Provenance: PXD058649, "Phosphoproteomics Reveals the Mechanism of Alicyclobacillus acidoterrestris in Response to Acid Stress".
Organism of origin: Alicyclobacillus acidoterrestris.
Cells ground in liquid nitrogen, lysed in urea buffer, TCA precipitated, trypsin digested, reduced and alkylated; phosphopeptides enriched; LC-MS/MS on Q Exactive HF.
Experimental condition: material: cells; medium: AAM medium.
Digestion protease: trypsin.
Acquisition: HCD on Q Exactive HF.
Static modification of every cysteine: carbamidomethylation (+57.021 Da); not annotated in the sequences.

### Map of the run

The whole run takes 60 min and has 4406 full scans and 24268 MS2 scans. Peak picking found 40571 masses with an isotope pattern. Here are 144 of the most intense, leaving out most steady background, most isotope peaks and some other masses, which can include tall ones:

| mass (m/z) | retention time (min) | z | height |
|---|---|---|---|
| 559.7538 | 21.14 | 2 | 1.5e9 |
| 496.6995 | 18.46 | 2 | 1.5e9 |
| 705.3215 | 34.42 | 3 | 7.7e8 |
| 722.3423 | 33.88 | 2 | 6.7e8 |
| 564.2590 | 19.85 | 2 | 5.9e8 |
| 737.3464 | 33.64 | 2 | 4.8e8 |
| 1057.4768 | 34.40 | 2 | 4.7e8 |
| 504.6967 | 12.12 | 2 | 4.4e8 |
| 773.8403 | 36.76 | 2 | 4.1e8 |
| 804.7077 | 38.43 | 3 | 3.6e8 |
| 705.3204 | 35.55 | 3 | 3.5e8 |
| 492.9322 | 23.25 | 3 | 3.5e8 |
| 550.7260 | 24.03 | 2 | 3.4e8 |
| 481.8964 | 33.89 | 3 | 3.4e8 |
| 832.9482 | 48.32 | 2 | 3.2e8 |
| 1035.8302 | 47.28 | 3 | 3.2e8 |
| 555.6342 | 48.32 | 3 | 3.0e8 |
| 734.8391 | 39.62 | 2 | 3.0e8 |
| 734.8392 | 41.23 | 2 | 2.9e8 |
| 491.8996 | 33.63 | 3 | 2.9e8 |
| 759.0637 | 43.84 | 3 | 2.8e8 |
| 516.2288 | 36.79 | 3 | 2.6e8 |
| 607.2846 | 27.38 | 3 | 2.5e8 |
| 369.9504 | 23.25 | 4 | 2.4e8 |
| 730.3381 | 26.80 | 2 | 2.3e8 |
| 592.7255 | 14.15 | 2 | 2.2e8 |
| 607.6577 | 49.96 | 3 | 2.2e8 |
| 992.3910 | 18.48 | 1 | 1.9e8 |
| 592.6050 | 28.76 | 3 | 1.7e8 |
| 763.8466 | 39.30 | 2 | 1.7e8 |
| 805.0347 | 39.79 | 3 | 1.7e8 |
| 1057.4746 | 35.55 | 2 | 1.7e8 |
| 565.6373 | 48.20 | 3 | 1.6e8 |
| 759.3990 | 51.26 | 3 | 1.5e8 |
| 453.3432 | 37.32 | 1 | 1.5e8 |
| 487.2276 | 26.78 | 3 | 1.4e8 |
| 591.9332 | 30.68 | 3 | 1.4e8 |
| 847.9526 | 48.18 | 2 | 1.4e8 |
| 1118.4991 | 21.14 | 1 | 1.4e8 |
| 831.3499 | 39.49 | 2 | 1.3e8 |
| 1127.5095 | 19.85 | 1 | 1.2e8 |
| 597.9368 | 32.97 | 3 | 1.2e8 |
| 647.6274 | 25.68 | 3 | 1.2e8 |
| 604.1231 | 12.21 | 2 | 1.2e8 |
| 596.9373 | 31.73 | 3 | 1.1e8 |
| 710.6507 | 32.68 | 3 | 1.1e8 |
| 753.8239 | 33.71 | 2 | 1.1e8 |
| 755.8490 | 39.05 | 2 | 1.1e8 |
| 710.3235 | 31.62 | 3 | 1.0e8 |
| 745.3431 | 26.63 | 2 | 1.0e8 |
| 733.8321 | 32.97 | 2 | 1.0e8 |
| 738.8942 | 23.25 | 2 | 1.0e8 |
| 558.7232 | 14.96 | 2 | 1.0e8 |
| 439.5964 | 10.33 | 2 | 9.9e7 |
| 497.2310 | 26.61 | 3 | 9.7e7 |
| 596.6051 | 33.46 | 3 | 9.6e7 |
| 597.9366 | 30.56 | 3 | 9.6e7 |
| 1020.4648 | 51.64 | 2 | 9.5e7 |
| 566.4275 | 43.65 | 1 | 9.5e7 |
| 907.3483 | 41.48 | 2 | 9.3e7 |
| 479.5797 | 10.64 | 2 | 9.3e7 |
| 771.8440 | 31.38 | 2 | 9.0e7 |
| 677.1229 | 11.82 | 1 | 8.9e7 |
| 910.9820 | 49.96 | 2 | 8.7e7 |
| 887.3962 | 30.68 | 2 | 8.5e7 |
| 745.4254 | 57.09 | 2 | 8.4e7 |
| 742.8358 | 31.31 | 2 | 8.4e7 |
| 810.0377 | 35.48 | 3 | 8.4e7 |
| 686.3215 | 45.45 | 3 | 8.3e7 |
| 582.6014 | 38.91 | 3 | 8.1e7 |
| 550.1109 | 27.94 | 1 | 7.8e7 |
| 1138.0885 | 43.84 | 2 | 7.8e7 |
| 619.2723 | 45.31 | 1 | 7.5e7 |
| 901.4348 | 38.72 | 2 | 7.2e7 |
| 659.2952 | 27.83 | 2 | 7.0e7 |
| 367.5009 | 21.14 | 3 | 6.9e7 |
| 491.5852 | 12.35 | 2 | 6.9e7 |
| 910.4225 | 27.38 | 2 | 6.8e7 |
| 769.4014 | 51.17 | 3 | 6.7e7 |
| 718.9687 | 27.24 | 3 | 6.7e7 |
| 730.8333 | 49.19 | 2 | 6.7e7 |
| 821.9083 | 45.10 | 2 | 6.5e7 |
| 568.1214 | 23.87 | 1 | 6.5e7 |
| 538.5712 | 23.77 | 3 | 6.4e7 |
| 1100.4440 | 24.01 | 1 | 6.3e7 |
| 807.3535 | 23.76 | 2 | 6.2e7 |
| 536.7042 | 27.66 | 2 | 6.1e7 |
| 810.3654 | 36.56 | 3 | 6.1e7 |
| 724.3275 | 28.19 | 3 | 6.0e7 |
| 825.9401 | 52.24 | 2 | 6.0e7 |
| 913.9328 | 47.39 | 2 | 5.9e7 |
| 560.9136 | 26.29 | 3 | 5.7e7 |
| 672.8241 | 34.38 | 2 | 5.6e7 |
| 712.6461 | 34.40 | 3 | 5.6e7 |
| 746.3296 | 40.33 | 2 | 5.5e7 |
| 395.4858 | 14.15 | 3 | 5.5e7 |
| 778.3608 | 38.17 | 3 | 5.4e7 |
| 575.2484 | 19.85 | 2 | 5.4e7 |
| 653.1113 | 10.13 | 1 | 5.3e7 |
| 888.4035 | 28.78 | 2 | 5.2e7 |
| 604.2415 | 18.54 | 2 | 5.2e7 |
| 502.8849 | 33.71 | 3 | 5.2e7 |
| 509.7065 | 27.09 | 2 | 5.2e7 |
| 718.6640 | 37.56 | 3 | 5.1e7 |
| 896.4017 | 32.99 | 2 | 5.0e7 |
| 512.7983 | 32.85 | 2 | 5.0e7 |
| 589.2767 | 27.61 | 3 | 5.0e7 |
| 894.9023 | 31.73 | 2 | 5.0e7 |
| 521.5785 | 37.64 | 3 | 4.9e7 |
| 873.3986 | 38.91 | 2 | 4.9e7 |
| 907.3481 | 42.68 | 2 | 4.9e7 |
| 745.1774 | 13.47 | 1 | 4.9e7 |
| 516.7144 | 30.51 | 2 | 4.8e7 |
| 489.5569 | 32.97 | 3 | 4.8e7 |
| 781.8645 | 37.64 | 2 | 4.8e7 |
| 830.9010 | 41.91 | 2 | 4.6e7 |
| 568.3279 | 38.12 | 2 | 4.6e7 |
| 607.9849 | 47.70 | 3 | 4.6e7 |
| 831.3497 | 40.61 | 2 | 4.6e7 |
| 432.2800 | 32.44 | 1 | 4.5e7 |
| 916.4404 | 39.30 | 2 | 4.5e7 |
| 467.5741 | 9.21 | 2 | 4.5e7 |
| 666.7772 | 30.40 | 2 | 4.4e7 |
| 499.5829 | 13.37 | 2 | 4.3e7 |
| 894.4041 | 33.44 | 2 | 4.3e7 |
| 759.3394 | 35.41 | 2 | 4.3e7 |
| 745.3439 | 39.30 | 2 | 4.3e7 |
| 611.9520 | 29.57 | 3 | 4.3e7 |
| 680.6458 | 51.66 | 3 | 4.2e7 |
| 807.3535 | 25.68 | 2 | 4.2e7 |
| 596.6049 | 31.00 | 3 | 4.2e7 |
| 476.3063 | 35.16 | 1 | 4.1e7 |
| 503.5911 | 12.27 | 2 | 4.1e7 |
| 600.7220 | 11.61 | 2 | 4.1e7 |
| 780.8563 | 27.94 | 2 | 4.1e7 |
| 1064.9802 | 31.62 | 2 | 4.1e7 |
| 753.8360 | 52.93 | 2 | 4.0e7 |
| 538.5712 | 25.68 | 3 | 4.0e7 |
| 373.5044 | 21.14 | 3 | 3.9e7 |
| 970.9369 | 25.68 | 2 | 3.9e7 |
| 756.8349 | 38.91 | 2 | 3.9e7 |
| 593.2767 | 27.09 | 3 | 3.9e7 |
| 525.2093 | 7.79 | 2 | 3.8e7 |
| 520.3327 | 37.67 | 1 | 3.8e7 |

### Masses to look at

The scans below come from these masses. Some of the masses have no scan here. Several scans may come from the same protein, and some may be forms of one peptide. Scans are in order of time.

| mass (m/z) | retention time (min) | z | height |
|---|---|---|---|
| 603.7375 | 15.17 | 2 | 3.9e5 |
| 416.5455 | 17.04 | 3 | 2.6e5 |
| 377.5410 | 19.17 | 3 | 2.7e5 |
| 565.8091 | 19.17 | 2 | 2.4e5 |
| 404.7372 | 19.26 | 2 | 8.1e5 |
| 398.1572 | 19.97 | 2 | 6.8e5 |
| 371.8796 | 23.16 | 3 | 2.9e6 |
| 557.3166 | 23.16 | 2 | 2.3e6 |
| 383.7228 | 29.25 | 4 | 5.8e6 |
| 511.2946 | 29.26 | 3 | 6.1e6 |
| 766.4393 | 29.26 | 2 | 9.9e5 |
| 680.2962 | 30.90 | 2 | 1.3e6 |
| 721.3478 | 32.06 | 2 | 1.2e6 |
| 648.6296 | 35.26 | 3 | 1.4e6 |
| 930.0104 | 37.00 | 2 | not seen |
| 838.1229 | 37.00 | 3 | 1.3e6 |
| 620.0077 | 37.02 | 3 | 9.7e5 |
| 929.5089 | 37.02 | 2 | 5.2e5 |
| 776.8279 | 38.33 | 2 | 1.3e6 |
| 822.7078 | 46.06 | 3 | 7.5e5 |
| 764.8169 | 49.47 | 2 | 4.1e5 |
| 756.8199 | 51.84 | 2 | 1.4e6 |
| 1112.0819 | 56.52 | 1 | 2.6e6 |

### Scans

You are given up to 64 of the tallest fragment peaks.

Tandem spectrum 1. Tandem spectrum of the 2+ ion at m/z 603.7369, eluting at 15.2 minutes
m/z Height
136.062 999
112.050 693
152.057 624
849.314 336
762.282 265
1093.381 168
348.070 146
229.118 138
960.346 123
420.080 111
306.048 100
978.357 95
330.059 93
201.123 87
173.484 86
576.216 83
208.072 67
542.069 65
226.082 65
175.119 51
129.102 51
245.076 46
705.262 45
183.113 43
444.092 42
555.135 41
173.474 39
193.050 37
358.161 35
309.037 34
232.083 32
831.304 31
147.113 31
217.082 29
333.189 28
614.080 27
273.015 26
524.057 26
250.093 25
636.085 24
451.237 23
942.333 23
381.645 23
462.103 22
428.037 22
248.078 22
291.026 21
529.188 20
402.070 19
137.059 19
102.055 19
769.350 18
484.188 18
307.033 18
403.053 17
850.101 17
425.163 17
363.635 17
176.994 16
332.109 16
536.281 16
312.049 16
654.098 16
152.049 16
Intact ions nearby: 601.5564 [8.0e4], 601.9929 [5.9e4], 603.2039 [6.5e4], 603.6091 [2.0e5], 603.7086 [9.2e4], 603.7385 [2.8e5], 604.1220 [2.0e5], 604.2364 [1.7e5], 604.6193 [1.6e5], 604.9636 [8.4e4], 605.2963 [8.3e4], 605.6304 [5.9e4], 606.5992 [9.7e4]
Likeliest peptide: LDESGEY[Phospho]SAR
Certainty: 0.99
Other contenders: none
Annotated peaks:
* 102.055 = immonium E
* 175.119 = y1+
* 201.123 = a2+
* 229.118 = b2+
* 332.109 = DES internal
* 333.189 = y3+
* 358.161 = b3+
* 381.645 = y6++
* 425.163 = y7++
* 576.216 = y4+
* 705.262 = y5+
* 762.282 = y6+
* 831.304 = y7-H2O+
* 849.314 = y7+
* 960.346 = y8-H2O+
* 978.357 = y8+
* 1093.381 = y9+

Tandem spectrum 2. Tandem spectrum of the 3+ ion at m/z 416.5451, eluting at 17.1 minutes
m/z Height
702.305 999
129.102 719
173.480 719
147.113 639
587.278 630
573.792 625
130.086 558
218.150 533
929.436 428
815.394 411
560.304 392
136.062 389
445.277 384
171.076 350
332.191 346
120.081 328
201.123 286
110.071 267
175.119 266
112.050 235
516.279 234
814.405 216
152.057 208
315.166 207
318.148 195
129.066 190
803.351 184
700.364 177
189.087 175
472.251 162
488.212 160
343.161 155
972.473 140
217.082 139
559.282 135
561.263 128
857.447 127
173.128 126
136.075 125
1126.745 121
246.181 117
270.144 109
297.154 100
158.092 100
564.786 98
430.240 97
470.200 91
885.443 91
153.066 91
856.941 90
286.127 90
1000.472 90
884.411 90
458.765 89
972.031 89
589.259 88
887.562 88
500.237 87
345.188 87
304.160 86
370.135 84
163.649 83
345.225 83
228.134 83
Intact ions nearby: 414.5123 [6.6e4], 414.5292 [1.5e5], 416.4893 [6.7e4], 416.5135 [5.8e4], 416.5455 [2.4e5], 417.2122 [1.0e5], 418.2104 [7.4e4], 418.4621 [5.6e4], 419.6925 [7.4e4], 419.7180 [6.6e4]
Likeliest peptide: TDDRTVDINAK
Certainty: 0.99
Other contenders: none
Annotated peaks:
* 129.102 = y1-H2O+
* 130.086 = y1-NH3+
* 147.113 = y1+
* 189.087 = a2+
* 201.123 = y2-NH3+
* 217.082 = b2+
* 218.150 = y2+
* 286.127 = b5-H2O++
* 315.166 = y3-NH3+
* 332.191 = y3+
* 343.161 = DIN internal
* 445.277 = y4+
* 458.765 = y8++
* 470.200 = b4-H2O+
* 472.251 = DRTV internal
* 488.212 = b4+
* 516.279 = y9++
* 560.304 = y5+
* 561.263 = a5+
* 564.786 = y10-H2O++
* 573.792 = y10++
* 589.259 = b5+
* 803.351 = b7+

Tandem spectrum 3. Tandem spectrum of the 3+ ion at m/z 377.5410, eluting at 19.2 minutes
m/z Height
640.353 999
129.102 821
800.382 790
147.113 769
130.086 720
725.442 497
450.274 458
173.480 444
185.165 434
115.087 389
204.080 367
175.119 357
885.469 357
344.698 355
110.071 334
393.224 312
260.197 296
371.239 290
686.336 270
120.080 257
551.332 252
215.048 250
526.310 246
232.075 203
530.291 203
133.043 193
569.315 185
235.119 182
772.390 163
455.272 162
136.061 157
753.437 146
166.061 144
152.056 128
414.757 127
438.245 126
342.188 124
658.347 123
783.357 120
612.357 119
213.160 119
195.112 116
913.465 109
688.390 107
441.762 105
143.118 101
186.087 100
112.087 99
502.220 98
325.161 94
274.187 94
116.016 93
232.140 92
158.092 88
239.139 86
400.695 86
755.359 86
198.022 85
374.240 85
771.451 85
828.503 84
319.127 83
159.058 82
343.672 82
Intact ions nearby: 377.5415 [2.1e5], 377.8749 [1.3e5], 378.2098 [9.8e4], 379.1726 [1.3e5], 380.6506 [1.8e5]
Likeliest peptide: ACANRLANLK
Certainty: 0.99
Other contenders: none
Annotated peaks:
* 112.087 = immonium R-NH3
* 129.102 = y1-H2O+
* 130.086 = y1-NH3+
* 133.043 = immonium C(cam)
* 147.113 = y1+
* 204.080 = a2+
* 232.075 = b2+
* 260.197 = y2+
* 342.188 = ANR internal
* 343.672 = b6++
* 374.240 = y3+
* 414.757 = y7++
* 441.762 = y8-NH3++
* 450.274 = y8++
* 455.272 = ANRL internal
* 502.220 = CANR internal
* 530.291 = y9++
* 658.347 = a6+
* 686.336 = b6+
* 828.503 = y7+

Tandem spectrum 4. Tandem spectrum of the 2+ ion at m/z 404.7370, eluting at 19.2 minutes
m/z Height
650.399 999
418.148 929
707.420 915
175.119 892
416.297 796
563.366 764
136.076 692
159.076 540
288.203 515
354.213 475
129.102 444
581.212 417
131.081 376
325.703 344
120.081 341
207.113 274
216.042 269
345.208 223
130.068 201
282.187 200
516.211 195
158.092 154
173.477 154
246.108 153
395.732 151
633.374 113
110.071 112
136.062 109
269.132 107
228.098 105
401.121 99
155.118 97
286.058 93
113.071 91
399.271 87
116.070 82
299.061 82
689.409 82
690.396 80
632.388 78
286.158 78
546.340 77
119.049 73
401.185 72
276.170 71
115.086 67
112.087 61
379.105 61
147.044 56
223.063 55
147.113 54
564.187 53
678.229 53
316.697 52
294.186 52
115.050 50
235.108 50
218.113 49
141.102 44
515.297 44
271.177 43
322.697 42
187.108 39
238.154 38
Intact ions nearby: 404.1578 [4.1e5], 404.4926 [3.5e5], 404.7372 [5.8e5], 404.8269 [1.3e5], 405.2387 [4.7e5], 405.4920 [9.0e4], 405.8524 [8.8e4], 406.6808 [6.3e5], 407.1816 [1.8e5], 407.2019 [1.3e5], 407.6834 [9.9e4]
Likeliest peptide: TGSFKLR
Certainty: 0.99
Other contenders: none
Annotated peaks:
* 112.087 = immonium R-NH3
* 120.081 = immonium F
* 131.081 = a2+
* 158.092 = y1-NH3+
* 159.076 = b2+
* 175.119 = y1+
* 207.113 = SF-CO internal
* 218.113 = a3+
* 228.098 = b3-H2O+
* 235.108 = SF internal
* 246.108 = b3+
* 271.177 = y2-NH3+
* 276.170 = FK internal
* 282.187 = y4++
* 288.203 = y2+
* 316.697 = y5-H2O++
* 325.703 = y5++
* 345.208 = y6-H2O++
* 354.213 = y6++
* 395.732 = p-H2O++
* 399.271 = y3-NH3+
* 416.297 = y3+
* 546.340 = y4-NH3+
* 563.366 = y4+
* 632.388 = y5-H2O+
* 633.374 = y5-NH3+
* 650.399 = y5+
* 689.409 = y6-H2O+
* 690.396 = y6-NH3+
* 707.420 = y6+

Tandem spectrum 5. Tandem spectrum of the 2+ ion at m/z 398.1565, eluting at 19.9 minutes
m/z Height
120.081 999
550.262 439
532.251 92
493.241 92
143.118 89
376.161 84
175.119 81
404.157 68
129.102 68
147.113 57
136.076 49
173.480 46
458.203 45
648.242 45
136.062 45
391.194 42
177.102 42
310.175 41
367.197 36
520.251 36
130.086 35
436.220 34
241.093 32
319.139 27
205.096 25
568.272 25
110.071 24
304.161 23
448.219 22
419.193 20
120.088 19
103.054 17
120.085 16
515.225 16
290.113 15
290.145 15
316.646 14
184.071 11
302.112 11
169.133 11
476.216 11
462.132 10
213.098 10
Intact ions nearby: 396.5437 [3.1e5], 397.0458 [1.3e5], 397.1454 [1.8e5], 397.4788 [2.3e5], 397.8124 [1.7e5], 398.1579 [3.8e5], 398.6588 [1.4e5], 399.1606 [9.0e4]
Likeliest peptide: FGGS[Phospho]GYK
Certainty: 0.99
Other contenders: none
Annotated peaks:
* 120.081 = immonium F
* 129.102 = y1-H2O+
* 130.086 = y1-NH3+
* 136.076 = immonium Y
* 147.113 = y1+
* 177.102 = a2+
* 205.096 = b2+
* 310.175 = y2+
* 367.197 = y3+
* 436.220 = y4-H3PO4+
* 493.241 = y5-H3PO4+
* 550.262 = y6-H3PO4+
* 648.242 = y6+

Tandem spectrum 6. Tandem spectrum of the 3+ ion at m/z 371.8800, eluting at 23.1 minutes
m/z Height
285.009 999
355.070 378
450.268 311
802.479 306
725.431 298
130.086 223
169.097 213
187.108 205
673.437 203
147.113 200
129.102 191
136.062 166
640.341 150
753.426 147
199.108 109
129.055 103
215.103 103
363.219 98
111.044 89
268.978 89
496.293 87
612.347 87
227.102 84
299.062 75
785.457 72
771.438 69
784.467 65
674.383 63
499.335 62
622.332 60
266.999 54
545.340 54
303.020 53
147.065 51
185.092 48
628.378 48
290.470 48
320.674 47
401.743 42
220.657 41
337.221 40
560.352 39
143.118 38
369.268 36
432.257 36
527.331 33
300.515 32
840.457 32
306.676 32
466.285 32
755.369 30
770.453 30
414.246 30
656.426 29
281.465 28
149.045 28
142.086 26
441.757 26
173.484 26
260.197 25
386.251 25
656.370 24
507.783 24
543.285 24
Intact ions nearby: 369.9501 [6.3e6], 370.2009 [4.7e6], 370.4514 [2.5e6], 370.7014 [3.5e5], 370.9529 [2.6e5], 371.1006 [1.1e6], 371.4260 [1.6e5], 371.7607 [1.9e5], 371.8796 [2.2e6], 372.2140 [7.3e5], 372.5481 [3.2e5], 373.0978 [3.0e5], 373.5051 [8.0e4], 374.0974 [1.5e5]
Likeliest peptide: VDPELRGSLK
Certainty: 0.99
Other contenders: none
Annotated peaks:
* 129.102 = y1-H2O+
* 130.086 = y1-NH3+
* 147.113 = y1+
* 187.108 = a2+
* 215.103 = b2+
* 260.197 = y2+
* 300.515 = y8+++
* 337.221 = y6++
* 401.743 = y7++
* 414.246 = LRGS internal
* 441.757 = y8-NH3++
* 450.268 = y8++
* 507.783 = y9++
* 560.352 = y5+
* 640.341 = PELRGS internal
* 673.437 = y6+
* 784.467 = y7-H2O+
* 785.457 = y7-NH3+
* 802.479 = y7+

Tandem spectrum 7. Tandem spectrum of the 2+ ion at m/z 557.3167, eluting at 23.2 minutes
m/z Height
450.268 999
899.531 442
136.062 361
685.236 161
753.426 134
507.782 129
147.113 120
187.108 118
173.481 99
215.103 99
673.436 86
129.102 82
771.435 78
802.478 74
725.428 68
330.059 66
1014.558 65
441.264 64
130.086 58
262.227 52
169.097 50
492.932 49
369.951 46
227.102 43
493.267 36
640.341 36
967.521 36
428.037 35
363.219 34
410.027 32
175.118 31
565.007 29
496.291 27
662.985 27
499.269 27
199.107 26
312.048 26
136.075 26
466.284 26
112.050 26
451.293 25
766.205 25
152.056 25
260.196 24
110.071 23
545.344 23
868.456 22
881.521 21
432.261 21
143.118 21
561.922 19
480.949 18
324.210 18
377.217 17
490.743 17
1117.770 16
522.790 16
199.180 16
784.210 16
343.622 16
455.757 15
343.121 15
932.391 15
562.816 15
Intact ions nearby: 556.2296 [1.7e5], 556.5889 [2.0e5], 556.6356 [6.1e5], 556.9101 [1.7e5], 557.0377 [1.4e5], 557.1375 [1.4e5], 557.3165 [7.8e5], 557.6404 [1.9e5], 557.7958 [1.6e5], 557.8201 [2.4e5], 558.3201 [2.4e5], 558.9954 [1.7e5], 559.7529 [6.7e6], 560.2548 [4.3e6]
Same neutral mass as scan 6, at another charge and at about the same time. Recurring here: scan 6's b2+, y1+, y2+, y6+, y7+, y8++ and y9++.
Likeliest peptide: VDPELRGSLK
Certainty: 0.99
Other contenders: none
Annotated peaks:
* 129.102 = y1-H2O+
* 130.086 = y1-NH3+
* 147.113 = y1+
* 187.108 = a2+
* 199.107 = PE-CO internal
* 215.103 = b2+
* 227.102 = PE internal
* 260.196 = y2+
* 441.264 = y8-H2O++
* 450.268 = y8++
* 496.291 = PELR internal
* 499.269 = y9-NH3++
* 507.782 = y9++
* 640.341 = PELRGS internal
* 673.436 = y6+
* 802.478 = y7+
* 881.521 = y8-H2O+
* 899.531 = y8+
* 967.521 = b9+
* 1014.558 = y9+

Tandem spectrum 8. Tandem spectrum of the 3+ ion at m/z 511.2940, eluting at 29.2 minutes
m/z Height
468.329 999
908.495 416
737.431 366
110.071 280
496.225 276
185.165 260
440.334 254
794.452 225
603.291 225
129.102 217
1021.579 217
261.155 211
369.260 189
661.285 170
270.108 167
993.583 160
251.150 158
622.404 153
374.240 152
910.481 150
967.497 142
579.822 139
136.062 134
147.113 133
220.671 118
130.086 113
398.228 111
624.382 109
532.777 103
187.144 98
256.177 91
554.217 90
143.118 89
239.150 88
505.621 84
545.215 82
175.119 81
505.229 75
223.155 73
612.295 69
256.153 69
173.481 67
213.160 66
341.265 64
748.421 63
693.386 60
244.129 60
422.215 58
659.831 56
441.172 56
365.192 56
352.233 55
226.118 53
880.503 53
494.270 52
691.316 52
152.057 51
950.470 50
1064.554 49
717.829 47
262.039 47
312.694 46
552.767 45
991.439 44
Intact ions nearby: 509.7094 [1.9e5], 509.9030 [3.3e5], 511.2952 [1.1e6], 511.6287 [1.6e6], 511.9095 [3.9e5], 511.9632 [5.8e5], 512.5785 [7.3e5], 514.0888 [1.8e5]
Likeliest peptide: VRLVPGDGNIHINK
Certainty: 0.99
Other contenders: none
Annotated peaks:
* 110.071 = immonium H
* 129.102 = y1-H2O+
* 130.086 = y1-NH3+
* 147.113 = y1+
* 185.165 = LV-CO internal
* 213.160 = LV internal
* 223.155 = IH-CO internal
* 239.150 = b2-NH3+
* 244.129 = y2-NH3+
* 251.150 = IH internal
* 256.153 = y4++
* 256.177 = b2+
* 261.155 = y2+
* 270.108 = PGD internal
* 312.694 = y5++
* 341.265 = a3+
* 352.233 = b3-NH3+
* 365.192 = NIH internal
* 369.260 = b3+
* 374.240 = y3+
* 398.228 = y7++
* 422.215 = GNIH internal
* 440.334 = a4+
* 441.172 = PGDGN internal
* 468.329 = b4+
* 494.270 = y4-NH3+
* 505.621 = p-NH3+++
* 532.777 = y10++
* 579.822 = b11++
* 622.404 = b6+
* 624.382 = y5+
* 693.386 = b13++
* 737.431 = b7+
* 794.452 = b8+
* 880.503 = a9+
* 908.495 = b9+
* 910.481 = y8+
* 950.470 = y9-NH3+
* 967.497 = y9+
* 993.583 = a10+
* 1021.579 = b10+
* 1064.554 = y10+

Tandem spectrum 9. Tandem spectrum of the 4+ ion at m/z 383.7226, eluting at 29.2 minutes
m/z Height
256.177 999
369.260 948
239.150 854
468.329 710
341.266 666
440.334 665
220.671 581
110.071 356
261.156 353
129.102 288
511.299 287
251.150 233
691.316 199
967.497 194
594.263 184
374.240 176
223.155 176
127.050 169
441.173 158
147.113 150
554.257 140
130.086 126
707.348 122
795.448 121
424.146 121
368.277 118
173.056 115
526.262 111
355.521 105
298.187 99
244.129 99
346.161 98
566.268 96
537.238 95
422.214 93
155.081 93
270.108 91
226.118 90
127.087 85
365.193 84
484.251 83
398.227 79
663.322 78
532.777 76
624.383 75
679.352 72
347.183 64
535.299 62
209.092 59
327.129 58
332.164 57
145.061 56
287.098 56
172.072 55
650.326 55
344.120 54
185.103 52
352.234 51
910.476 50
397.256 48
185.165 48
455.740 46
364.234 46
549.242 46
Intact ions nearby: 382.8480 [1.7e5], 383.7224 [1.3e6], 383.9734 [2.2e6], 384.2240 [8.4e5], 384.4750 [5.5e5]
Same neutral mass as scan 8, at another charge and at about the same time. Shared peaks include that scan's y1+, y2+, y3+, y5+, y7++, y8+, y9+ and y10++.
Likeliest peptide: VRLVPGDGNIHINK
Certainty: 0.99
Other contenders: none
Annotated peaks:
* 110.071 = immonium H
* 127.087 = PG-CO internal
* 129.102 = y1-H2O+
* 130.086 = y1-NH3+
* 145.061 = GD-CO internal
* 147.113 = y1+
* 155.081 = PG internal
* 172.072 = GN internal
* 173.056 = GD internal
* 223.155 = IH-CO internal
* 239.150 = b2-NH3+
* 244.129 = y2-NH3+
* 251.150 = IH internal
* 256.177 = b2+
* 261.156 = y2+
* 270.108 = PGD internal
* 287.098 = DGN internal
* 327.129 = PGDG internal
* 341.266 = a3+
* 344.120 = GDGN internal
* 352.234 = b3-NH3+
* 355.521 = y10+++
* 364.234 = IHI internal
* 365.193 = NIH internal
* 369.260 = b3+
* 374.240 = y3+
* 398.227 = y7++
* 422.214 = GNIH internal
* 440.334 = a4+
* 441.173 = PGDGN internal
* 455.740 = y8++
* 468.329 = b4+
* 484.251 = y9++
* 511.299 = y4+
* 532.777 = y10++
* 554.257 = PGDGNI internal
* 624.383 = y5+
* 795.448 = y7+
* 910.476 = y8+
* 967.497 = y9+

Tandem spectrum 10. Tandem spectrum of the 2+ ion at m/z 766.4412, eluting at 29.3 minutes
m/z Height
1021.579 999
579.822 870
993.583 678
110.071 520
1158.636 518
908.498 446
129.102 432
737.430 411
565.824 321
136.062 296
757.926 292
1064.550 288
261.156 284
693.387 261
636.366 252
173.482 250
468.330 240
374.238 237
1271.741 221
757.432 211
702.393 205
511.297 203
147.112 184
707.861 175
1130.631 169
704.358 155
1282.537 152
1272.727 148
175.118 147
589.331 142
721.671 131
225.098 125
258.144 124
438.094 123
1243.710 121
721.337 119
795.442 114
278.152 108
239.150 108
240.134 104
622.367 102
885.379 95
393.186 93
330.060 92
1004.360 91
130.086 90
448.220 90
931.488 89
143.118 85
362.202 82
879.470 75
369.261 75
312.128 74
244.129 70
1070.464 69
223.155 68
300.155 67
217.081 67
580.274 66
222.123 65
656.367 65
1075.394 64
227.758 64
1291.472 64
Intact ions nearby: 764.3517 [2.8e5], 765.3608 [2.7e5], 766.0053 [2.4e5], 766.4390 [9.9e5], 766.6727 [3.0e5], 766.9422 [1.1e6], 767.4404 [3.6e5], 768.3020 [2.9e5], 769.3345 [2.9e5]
Same neutral mass as scan 9, in a different charge state and at about the same time. Shared peaks include that scan's b3+, b4+, y1+, y2+, y3+, y4+ and y7+.
Likeliest peptide: VRLVPGDGNIHINK
Certainty: 0.99
Other contenders: none
Annotated peaks:
* 110.071 = immonium H
* 129.102 = y1-H2O+
* 130.086 = y1-NH3+
* 147.112 = y1+
* 239.150 = b2-NH3+
* 244.129 = y2-NH3+
* 261.156 = y2+
* 369.261 = b3+
* 374.238 = y3+
* 468.330 = b4+
* 511.297 = y4+
* 579.822 = b11++
* 636.366 = b12++
* 693.387 = b13++
* 737.430 = b7+
* 757.432 = p-H2O++
* 757.926 = p-NH3++
* 795.442 = y7+
* 908.498 = b9+
* 993.583 = a10+
* 1021.579 = b10+
* 1064.550 = y10+
* 1158.636 = b11+

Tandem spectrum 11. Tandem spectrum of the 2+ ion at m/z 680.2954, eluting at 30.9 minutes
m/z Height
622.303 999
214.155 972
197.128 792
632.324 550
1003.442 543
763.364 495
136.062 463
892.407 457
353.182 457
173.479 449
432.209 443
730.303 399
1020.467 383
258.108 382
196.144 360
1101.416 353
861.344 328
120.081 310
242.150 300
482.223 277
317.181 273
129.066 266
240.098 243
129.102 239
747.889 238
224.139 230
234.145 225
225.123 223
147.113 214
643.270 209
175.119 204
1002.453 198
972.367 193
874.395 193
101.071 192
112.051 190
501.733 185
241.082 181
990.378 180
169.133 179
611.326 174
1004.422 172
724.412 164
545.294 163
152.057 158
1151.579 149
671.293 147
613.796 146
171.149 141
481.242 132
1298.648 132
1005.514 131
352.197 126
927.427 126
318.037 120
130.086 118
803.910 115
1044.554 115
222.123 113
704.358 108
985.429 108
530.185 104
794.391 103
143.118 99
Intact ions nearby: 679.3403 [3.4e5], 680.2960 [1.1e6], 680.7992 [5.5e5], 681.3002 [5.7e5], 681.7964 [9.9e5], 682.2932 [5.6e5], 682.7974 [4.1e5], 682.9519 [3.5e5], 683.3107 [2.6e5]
Likeliest peptide: QIQEMSLDT[Phospho]SK
Certainty: 0.90
Other contenders: QIQEMSLDTS[Phospho]K, 0.10
These differ only in where the modification sits.
Annotated peaks under the best match:
* 101.071 = a1+
* 129.102 = y1-H2O+
* 130.086 = y1-NH3+
* 147.113 = y1+
* 214.155 = a2+
* 224.139 = b2-H2O+
* 225.123 = b2-NH3+
* 234.145 = y2+
* 240.098 = QE-H2O internal
* 242.150 = b2+
* 258.108 = QE internal
* 317.181 = y3-H3PO4+
* 352.197 = b3-H2O+
* 353.182 = b3-NH3+
* 432.209 = y4-H3PO4+
* 481.242 = b4-H2O+
* 482.223 = b4-NH3+
* 530.185 = y4+
* 545.294 = y5-H3PO4+
* 632.324 = y6-H3PO4+
* 643.270 = y5+
* 671.293 = p-H2O++
* 730.303 = y6+
* 763.364 = y7-H3PO4+
* 861.344 = y7+
* 892.407 = y8-H3PO4+
* 927.427 = b8-H2O+
* 972.367 = y8-H2O+
* 990.378 = y8+
* 1020.467 = y9-H3PO4+
* 1101.416 = y9-NH3+

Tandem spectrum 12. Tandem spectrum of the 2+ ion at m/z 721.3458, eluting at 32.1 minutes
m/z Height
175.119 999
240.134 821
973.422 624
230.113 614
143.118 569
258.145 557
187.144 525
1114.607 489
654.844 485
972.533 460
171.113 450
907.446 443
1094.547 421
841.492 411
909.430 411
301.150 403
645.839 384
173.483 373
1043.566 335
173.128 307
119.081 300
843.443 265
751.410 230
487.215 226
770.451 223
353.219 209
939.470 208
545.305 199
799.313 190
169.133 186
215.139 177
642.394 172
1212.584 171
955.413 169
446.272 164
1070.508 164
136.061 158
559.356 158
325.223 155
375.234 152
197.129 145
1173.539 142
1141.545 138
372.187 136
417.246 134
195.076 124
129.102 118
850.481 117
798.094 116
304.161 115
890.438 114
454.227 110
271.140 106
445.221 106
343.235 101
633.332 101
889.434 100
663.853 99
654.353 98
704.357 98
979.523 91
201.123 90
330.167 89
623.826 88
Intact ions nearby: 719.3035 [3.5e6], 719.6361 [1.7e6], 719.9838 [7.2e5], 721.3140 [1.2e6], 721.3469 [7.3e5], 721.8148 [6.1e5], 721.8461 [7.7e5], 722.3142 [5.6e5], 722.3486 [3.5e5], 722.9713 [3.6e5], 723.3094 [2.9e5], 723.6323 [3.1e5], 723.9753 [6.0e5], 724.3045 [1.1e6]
Likeliest peptide: TQAAMAQT[Phospho]LATVR
Certainty: 0.99
Other contenders: none
Annotated peaks:
* 175.119 = y1+
* 230.113 = b2+
* 271.140 = QAA internal
* 301.150 = b3+
* 372.187 = b4+
* 375.234 = y3+
* 446.272 = y4+
* 559.356 = y5+
* 642.394 = y6-H3PO4+
* 770.451 = y7-H3PO4+
* 841.492 = y8-H3PO4+
* 939.470 = y8+
* 972.533 = y9-H3PO4+
* 1043.566 = y10-H3PO4+
* 1070.508 = y9+
* 1114.607 = y11-H3PO4+
* 1141.545 = y10+
* 1212.584 = y11+

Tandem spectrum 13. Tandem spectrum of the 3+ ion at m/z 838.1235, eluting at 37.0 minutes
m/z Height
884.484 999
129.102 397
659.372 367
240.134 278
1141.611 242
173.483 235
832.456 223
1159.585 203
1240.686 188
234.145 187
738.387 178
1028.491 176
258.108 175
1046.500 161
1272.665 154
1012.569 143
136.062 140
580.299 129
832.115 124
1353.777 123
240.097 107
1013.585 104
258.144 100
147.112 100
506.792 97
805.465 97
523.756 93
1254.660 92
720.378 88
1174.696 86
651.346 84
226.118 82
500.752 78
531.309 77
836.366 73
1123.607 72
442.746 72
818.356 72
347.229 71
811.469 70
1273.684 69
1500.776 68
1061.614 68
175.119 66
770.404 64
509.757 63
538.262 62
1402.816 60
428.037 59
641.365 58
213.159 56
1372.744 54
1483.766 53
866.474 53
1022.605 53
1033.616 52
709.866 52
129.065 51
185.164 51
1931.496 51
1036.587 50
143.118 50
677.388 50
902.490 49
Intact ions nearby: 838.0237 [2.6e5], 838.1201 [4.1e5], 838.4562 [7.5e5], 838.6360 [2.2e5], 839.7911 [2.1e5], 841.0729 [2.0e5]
Likeliest peptide: EQIAGRT[Phospho]PLIIVEKPQPSQISK
Certainty: 0.99
Other contenders: none
Annotated peaks:
* 129.065 = AG internal
* 129.102 = y1-H2O+
* 147.112 = y1+
* 185.164 = IV-CO internal
* 213.159 = IV internal
* 226.118 = PQ internal
* 234.145 = y2+
* 240.097 = b2-H2O+
* 240.134 = EK-H2O internal
* 258.108 = b2+
* 258.144 = EK internal
* 347.229 = y3+
* 442.746 = y8++
* 506.792 = y9++
* 523.756 = b9++
* 531.309 = b10-H3PO4++
* 538.262 = PQPSQ internal
* 580.299 = b10++
* 641.365 = y6-H2O+
* 651.346 = PQPSQI internal
* 659.372 = y6+
* 677.388 = y12++
* 738.387 = b7-H3PO4+
* 770.404 = y7-NH3+
* 805.465 = p-H3PO4+++
* 818.356 = b7-H2O+
* 832.115 = p-H2O+++
* 832.456 = p-NH3+++
* 836.366 = b7+
* 866.474 = y8-H2O+
* 884.484 = y8+
* 1012.569 = y9+
* 1022.605 = y19-H3PO4++
* 1028.491 = b9-H2O+
* 1046.500 = b9+
* 1061.614 = b10-H3PO4+
* 1123.607 = y10-H2O+
* 1141.611 = y10+
* 1159.585 = b10+
* 1174.696 = b11-H3PO4+
* 1240.686 = y11+
* 1254.660 = b11-H2O+
* 1272.665 = b11+
* 1353.777 = y12+
* 1402.816 = b13-H3PO4+
* 1483.766 = b13-NH3+
* 1500.776 = b13+

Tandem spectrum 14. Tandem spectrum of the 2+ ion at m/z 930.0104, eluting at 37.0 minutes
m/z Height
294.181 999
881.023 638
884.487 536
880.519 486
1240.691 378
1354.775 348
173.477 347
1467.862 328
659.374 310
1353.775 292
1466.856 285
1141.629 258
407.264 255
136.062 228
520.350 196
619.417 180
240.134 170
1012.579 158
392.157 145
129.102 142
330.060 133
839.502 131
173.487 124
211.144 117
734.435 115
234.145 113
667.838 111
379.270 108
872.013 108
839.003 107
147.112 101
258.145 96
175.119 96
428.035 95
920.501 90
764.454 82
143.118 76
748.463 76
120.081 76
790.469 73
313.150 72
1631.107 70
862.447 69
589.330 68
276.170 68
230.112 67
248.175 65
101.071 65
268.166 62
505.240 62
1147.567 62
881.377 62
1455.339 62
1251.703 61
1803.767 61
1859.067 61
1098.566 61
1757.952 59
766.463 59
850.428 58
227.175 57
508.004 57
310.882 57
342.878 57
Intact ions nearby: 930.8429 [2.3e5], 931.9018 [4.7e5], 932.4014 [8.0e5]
Likeliest peptide: T[Phospho]PLIIVEKPQPSQISK with an M+1 precursor
Certainty: 0.99
Other contenders: none
Annotated peaks:
* 101.071 = immonium Q
* 129.102 = y1-H2O+
* 147.112 = y1+
* 211.144 = PL internal
* 227.175 = LI internal
* 234.145 = y2+
* 240.134 = EK-H2O internal
* 258.145 = EK internal
* 294.181 = b3-H3PO4+
* 313.150 = QPS internal
* 392.157 = b3+
* 407.264 = b4-H3PO4+
* 505.240 = b4+
* 520.350 = b5-H3PO4+
* 619.417 = b6-H3PO4+
* 659.374 = y6+
* 748.463 = b7-H3PO4+
* 790.469 = y14++
* 839.003 = y15++
* 839.502 = y15++ M+1
* 880.519 = p-H3PO4++
* 881.023 = p-H3PO4++ M+1
* 884.487 = y8+
* 920.501 = p-H2O++
* 1012.579 = y9+
* 1141.629 = y10+
* 1240.691 = y11+
* 1353.775 = y12+
* 1354.775 = y12+ M+1
* 1466.856 = y13+
* 1467.862 = y13+ M+1

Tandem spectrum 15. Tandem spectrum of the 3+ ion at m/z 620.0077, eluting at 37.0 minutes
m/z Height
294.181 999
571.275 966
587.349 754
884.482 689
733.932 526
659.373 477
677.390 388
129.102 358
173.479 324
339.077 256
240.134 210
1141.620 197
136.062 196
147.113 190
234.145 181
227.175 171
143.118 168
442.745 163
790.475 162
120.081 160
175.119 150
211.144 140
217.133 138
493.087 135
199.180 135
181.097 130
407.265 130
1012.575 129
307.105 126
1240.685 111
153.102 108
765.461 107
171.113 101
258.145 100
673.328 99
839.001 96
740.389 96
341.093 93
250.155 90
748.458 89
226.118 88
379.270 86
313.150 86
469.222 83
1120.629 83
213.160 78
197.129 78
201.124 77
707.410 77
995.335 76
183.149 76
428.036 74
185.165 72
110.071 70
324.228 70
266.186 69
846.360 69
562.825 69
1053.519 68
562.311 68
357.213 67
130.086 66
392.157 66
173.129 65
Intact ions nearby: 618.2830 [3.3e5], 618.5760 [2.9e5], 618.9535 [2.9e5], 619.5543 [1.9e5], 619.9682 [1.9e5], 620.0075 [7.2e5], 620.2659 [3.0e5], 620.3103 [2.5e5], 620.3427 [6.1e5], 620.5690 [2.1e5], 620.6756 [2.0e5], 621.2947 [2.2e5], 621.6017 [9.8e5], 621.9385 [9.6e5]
Compared with scan 13, this peptide measures about 654.35 Da lighter. Shared peaks include scan 13's y2+, y6+, y8+, y8++, y9+, y10+, y11+ and y12++. Moved by the same mass: scan 13's b9+ to 392.157 (b3+ here).
Likeliest peptide: T[Phospho]PLIIVEKPQPSQISK
Certainty: 0.99
Other contenders: none
Annotated peaks:
* 129.102 = y1-H2O+
* 130.086 = y1-NH3+
* 147.113 = y1+
* 173.129 = IS-CO internal
* 181.097 = b2-H3PO4+
* 183.149 = PL-CO internal
* 185.165 = IV-CO internal
* 199.180 = LI-CO internal
* 201.124 = IS internal
* 211.144 = PL internal
* 213.160 = IV internal
* 226.118 = PQ internal
* 227.175 = LI internal
* 234.145 = y2+
* 240.134 = EK-H2O internal
* 258.145 = EK internal
* 294.181 = b3-H3PO4+
* 313.150 = QPS internal
* 324.228 = PLI internal
* 357.213 = VEK internal
* 392.157 = b3+
* 407.265 = b4-H3PO4+
* 442.745 = y8++
* 587.349 = p-H3PO4+++
* 659.373 = y6+
* 677.390 = y12++
* 707.410 = b13-H3PO4++
* 733.932 = y13++
* 748.458 = b7-H3PO4+
* 790.475 = y14++
* 839.001 = y15++
* 884.482 = y8+
* 1012.575 = y9+
* 1141.620 = y10+
* 1240.685 = y11+

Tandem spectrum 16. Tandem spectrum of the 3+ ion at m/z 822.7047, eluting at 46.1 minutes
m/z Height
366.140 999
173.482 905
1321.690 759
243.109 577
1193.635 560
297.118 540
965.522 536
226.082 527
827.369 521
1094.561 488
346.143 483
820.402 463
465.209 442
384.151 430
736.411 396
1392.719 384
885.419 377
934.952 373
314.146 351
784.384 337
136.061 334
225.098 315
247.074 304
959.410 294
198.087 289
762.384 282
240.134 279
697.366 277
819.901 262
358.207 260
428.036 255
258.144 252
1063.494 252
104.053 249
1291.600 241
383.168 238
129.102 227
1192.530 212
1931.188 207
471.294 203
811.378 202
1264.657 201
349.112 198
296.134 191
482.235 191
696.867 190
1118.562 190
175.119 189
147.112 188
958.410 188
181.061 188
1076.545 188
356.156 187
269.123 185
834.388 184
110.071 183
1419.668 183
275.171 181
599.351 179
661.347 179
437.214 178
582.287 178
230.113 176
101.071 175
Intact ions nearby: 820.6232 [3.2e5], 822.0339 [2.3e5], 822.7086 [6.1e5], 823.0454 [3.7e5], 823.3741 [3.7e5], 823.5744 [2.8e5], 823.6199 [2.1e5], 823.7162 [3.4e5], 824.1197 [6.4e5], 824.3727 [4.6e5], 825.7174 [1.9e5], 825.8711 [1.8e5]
Likeliest peptide: QNASVVMDMAGAVETQHQLT[Phospho]QK
Certainty: 0.90
Other contenders: none
Annotated peaks:
* 101.071 = a1+
* 104.053 = immonium M
* 110.071 = immonium H
* 129.102 = y1-H2O+
* 147.112 = y1+
* 225.098 = b2-H2O+
* 226.082 = b2-NH3+
* 230.113 = TQ internal
* 243.109 = b2+
* 247.074 = MD internal
* 258.144 = y2-NH3+
* 275.171 = y2+
* 296.134 = b3-H2O+
* 297.118 = b3-NH3+
* 314.146 = b3+
* 346.143 = VMD internal
* 358.207 = y3-H3PO4+
* 383.168 = b4-H2O+
* 384.151 = b4-NH3+
* 471.294 = y4-H3PO4+
* 482.235 = b5-H2O+
* 582.287 = b6-NH3+
* 599.351 = y5-H3PO4+
* 661.347 = y12-H3PO4++
* 696.867 = y13-H3PO4++
* 697.366 = y13-H3PO4++ M+1
* 736.411 = y6-H3PO4+
* 762.384 = y14-H3PO4++
* 811.378 = y14++
* 819.901 = y15-H3PO4++
* 820.402 = y15-H3PO4++ M+1
* 827.369 = b8-H2O+
* 834.388 = y6+
* 885.419 = y16-H3PO4++
* 934.952 = y17-H3PO4++
* 958.410 = b9-H2O+
* 959.410 = b9-NH3+
* 965.522 = y8-H3PO4+
* 1063.494 = y8+
* 1094.561 = y9-H3PO4+
* 1192.530 = y9+
* 1193.635 = y10-H3PO4+
* 1264.657 = y11-H3PO4+
* 1291.600 = y10+
* 1321.690 = y12-H3PO4+
* 1392.719 = y13-H3PO4+
* 1419.668 = y12+

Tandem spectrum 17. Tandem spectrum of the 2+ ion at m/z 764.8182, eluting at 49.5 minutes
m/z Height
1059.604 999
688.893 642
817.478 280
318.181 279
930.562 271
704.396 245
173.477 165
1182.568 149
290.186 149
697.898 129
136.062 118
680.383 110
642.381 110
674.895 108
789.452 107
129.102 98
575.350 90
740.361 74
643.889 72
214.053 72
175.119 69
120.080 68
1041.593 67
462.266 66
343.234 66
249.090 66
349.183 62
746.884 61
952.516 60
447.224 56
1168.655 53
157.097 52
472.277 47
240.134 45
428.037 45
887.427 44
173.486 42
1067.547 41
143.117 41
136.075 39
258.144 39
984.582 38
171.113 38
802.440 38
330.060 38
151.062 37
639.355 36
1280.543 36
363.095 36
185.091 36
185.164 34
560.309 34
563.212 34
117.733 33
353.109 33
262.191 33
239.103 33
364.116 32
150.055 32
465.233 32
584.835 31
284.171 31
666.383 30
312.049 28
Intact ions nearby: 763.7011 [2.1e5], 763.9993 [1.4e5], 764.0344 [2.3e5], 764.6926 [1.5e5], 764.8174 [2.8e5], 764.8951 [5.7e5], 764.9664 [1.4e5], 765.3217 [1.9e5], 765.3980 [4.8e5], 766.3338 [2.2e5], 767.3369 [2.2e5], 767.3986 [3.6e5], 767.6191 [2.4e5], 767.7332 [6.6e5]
Likeliest peptide: TM[Oxidation]DDYFGLET[Phospho]LK
Certainty: 0.99
Other contenders: none
Annotated peaks:
* 120.080 = immonium F
* 129.102 = y1-H2O+
* 136.075 = immonium Y
* 185.091 = b2-CH4SO+
* 249.090 = b2+
* 343.234 = y3-H3PO4+
* 364.116 = b3+
* 472.277 = y4-H3PO4+
* 642.381 = y6-H3PO4+
* 740.361 = y6+
* 789.452 = y7-H3PO4+
* 887.427 = y7+
* 952.516 = y8-H3PO4+
* 1067.547 = y9-H3PO4+
* 1182.568 = y10-H3PO4+
* 1280.543 = y10+

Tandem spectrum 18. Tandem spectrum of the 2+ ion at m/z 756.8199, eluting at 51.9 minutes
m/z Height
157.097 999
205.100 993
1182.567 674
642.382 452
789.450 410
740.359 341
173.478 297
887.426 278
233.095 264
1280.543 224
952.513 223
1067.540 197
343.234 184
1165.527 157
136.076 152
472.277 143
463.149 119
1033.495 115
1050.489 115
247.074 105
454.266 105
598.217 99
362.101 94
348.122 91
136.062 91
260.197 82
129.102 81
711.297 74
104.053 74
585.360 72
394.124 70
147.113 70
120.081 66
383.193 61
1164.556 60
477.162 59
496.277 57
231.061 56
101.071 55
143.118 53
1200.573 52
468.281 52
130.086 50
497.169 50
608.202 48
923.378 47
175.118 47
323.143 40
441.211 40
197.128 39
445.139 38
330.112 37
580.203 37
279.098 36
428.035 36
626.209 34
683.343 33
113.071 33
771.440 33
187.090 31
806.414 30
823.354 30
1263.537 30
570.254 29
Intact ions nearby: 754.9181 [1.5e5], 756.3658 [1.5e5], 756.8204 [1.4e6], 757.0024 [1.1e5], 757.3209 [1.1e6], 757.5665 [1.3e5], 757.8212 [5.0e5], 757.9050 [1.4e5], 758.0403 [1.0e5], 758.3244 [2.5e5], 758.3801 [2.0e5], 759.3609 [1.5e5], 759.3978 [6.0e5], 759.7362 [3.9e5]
Against scan 17, the neutral mass is about 16.00 Da lighter. Recurring here: scan 17's y6+, y7+ and y10+. Moved by the same mass: scan 17's b2+ to 233.095, b3+ to 348.122.
Likeliest peptide: TMDDYFGLET[Phospho]LK
Certainty: 0.99
Other contenders: none
Annotated peaks:
* 104.053 = immonium M
* 120.081 = immonium F
* 129.102 = y1-H2O+
* 130.086 = y1-NH3+
* 136.076 = immonium Y
* 147.113 = y1+
* 205.100 = a2+
* 231.061 = DD internal
* 233.095 = b2+
* 247.074 = MD internal
* 260.197 = y2+
* 279.098 = DY internal
* 330.112 = b3-H2O+
* 343.234 = y3-H3PO4+
* 348.122 = b3+
* 362.101 = MDD internal
* 394.124 = DDY internal
* 441.211 = y3+
* 445.139 = b4-H2O+
* 463.149 = b4+
* 472.277 = y4-H3PO4+
* 570.254 = y4+
* 585.360 = y5-H3PO4+
* 598.217 = a5+
* 608.202 = b5-H2O+
* 626.209 = b5+
* 642.382 = y6-H3PO4+
* 683.343 = y5+
* 740.359 = y6+
* 789.450 = y7-H3PO4+
* 887.426 = y7+
* 952.513 = y8-H3PO4+
* 1050.489 = y8+
* 1067.540 = y9-H3PO4+
* 1165.527 = y9+
* 1182.567 = y10-H3PO4+
* 1280.543 = y10+

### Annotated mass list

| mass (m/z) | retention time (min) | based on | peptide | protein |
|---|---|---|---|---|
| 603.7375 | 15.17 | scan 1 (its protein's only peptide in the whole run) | LDESGEY[Phospho]SAR | rbfA (rests on one peptide) |
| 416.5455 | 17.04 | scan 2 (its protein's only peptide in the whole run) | TDDRTVDINAK | Cof-type HAD-IIB family hydrolase (T0BSR1) (rests on one peptide) |
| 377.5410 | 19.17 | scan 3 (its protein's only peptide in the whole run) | ACANRLANLK | pyrD (rests on one peptide) |
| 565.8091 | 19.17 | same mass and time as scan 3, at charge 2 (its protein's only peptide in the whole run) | ACANRLANLK | pyrD (rests on one peptide) |
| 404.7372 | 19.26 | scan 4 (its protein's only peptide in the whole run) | TGSFKLR | ilvA (rests on one peptide) |
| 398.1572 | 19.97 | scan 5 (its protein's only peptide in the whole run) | FGGS[Phospho]GYK | gyrB (rests on one peptide) |
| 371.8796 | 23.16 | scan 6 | VDPELRGSLK | rpsI |
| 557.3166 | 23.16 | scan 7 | VDPELRGSLK | rpsI |
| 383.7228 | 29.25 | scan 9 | VRLVPGDGNIHINK | rpsI |
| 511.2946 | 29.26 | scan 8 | VRLVPGDGNIHINK | rpsI |
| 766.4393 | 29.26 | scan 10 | VRLVPGDGNIHINK | rpsI |
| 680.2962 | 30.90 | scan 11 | QIQEMSLDT[Phospho]SK (site uncertain) | Methyl-accepting chemotaxis protein (T0BN02) |
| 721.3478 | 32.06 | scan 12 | TQAAMAQT[Phospho]LATVR | Methyl-accepting chemotaxis protein (T0BN02) |
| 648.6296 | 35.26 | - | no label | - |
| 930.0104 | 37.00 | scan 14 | T[Phospho]PLIIVEKPQPSQISK with an M+1 precursor | PilZ domain-containing protein (T0D9K6) |
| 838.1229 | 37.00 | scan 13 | EQIAGRT[Phospho]PLIIVEKPQPSQISK | PilZ domain-containing protein (T0D9K6) |
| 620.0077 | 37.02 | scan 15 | T[Phospho]PLIIVEKPQPSQISK | PilZ domain-containing protein (T0D9K6) |
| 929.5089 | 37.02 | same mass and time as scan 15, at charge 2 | T[Phospho]PLIIVEKPQPSQISK | PilZ domain-containing protein (T0D9K6) |
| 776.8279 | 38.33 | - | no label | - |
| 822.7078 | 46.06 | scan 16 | QNASVVMDMAGAVETQHQLT[Phospho]QK | Methyl-accepting chemotaxis protein (T0BN02) |
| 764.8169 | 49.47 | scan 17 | TM[Oxidation]DDYFGLET[Phospho]LK | rpsI |
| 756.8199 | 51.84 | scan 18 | TMDDYFGLET[Phospho]LK | rpsI |
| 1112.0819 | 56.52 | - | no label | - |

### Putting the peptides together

- Scans 6, 7, 8, 9, 10, 17 and 18: 3 peptides of Small ribosomal subunit protein uS9 (rpsI, T0D2S4). These scans cover residues 19-32, 34-45 and 90-99 of its 130 residues.
- Scans 11, 12 and 16: 3 peptides of Methyl-accepting chemotaxis protein (K1I37_18900, T0BN02). These scans cover residues 184-229 of its 460 residues.
- Scans 13, 14 and 15: 2 peptides of PilZ domain-containing protein (K1I37_18785, T0D9K6). These scans cover residues 50-71 of its 197 residues.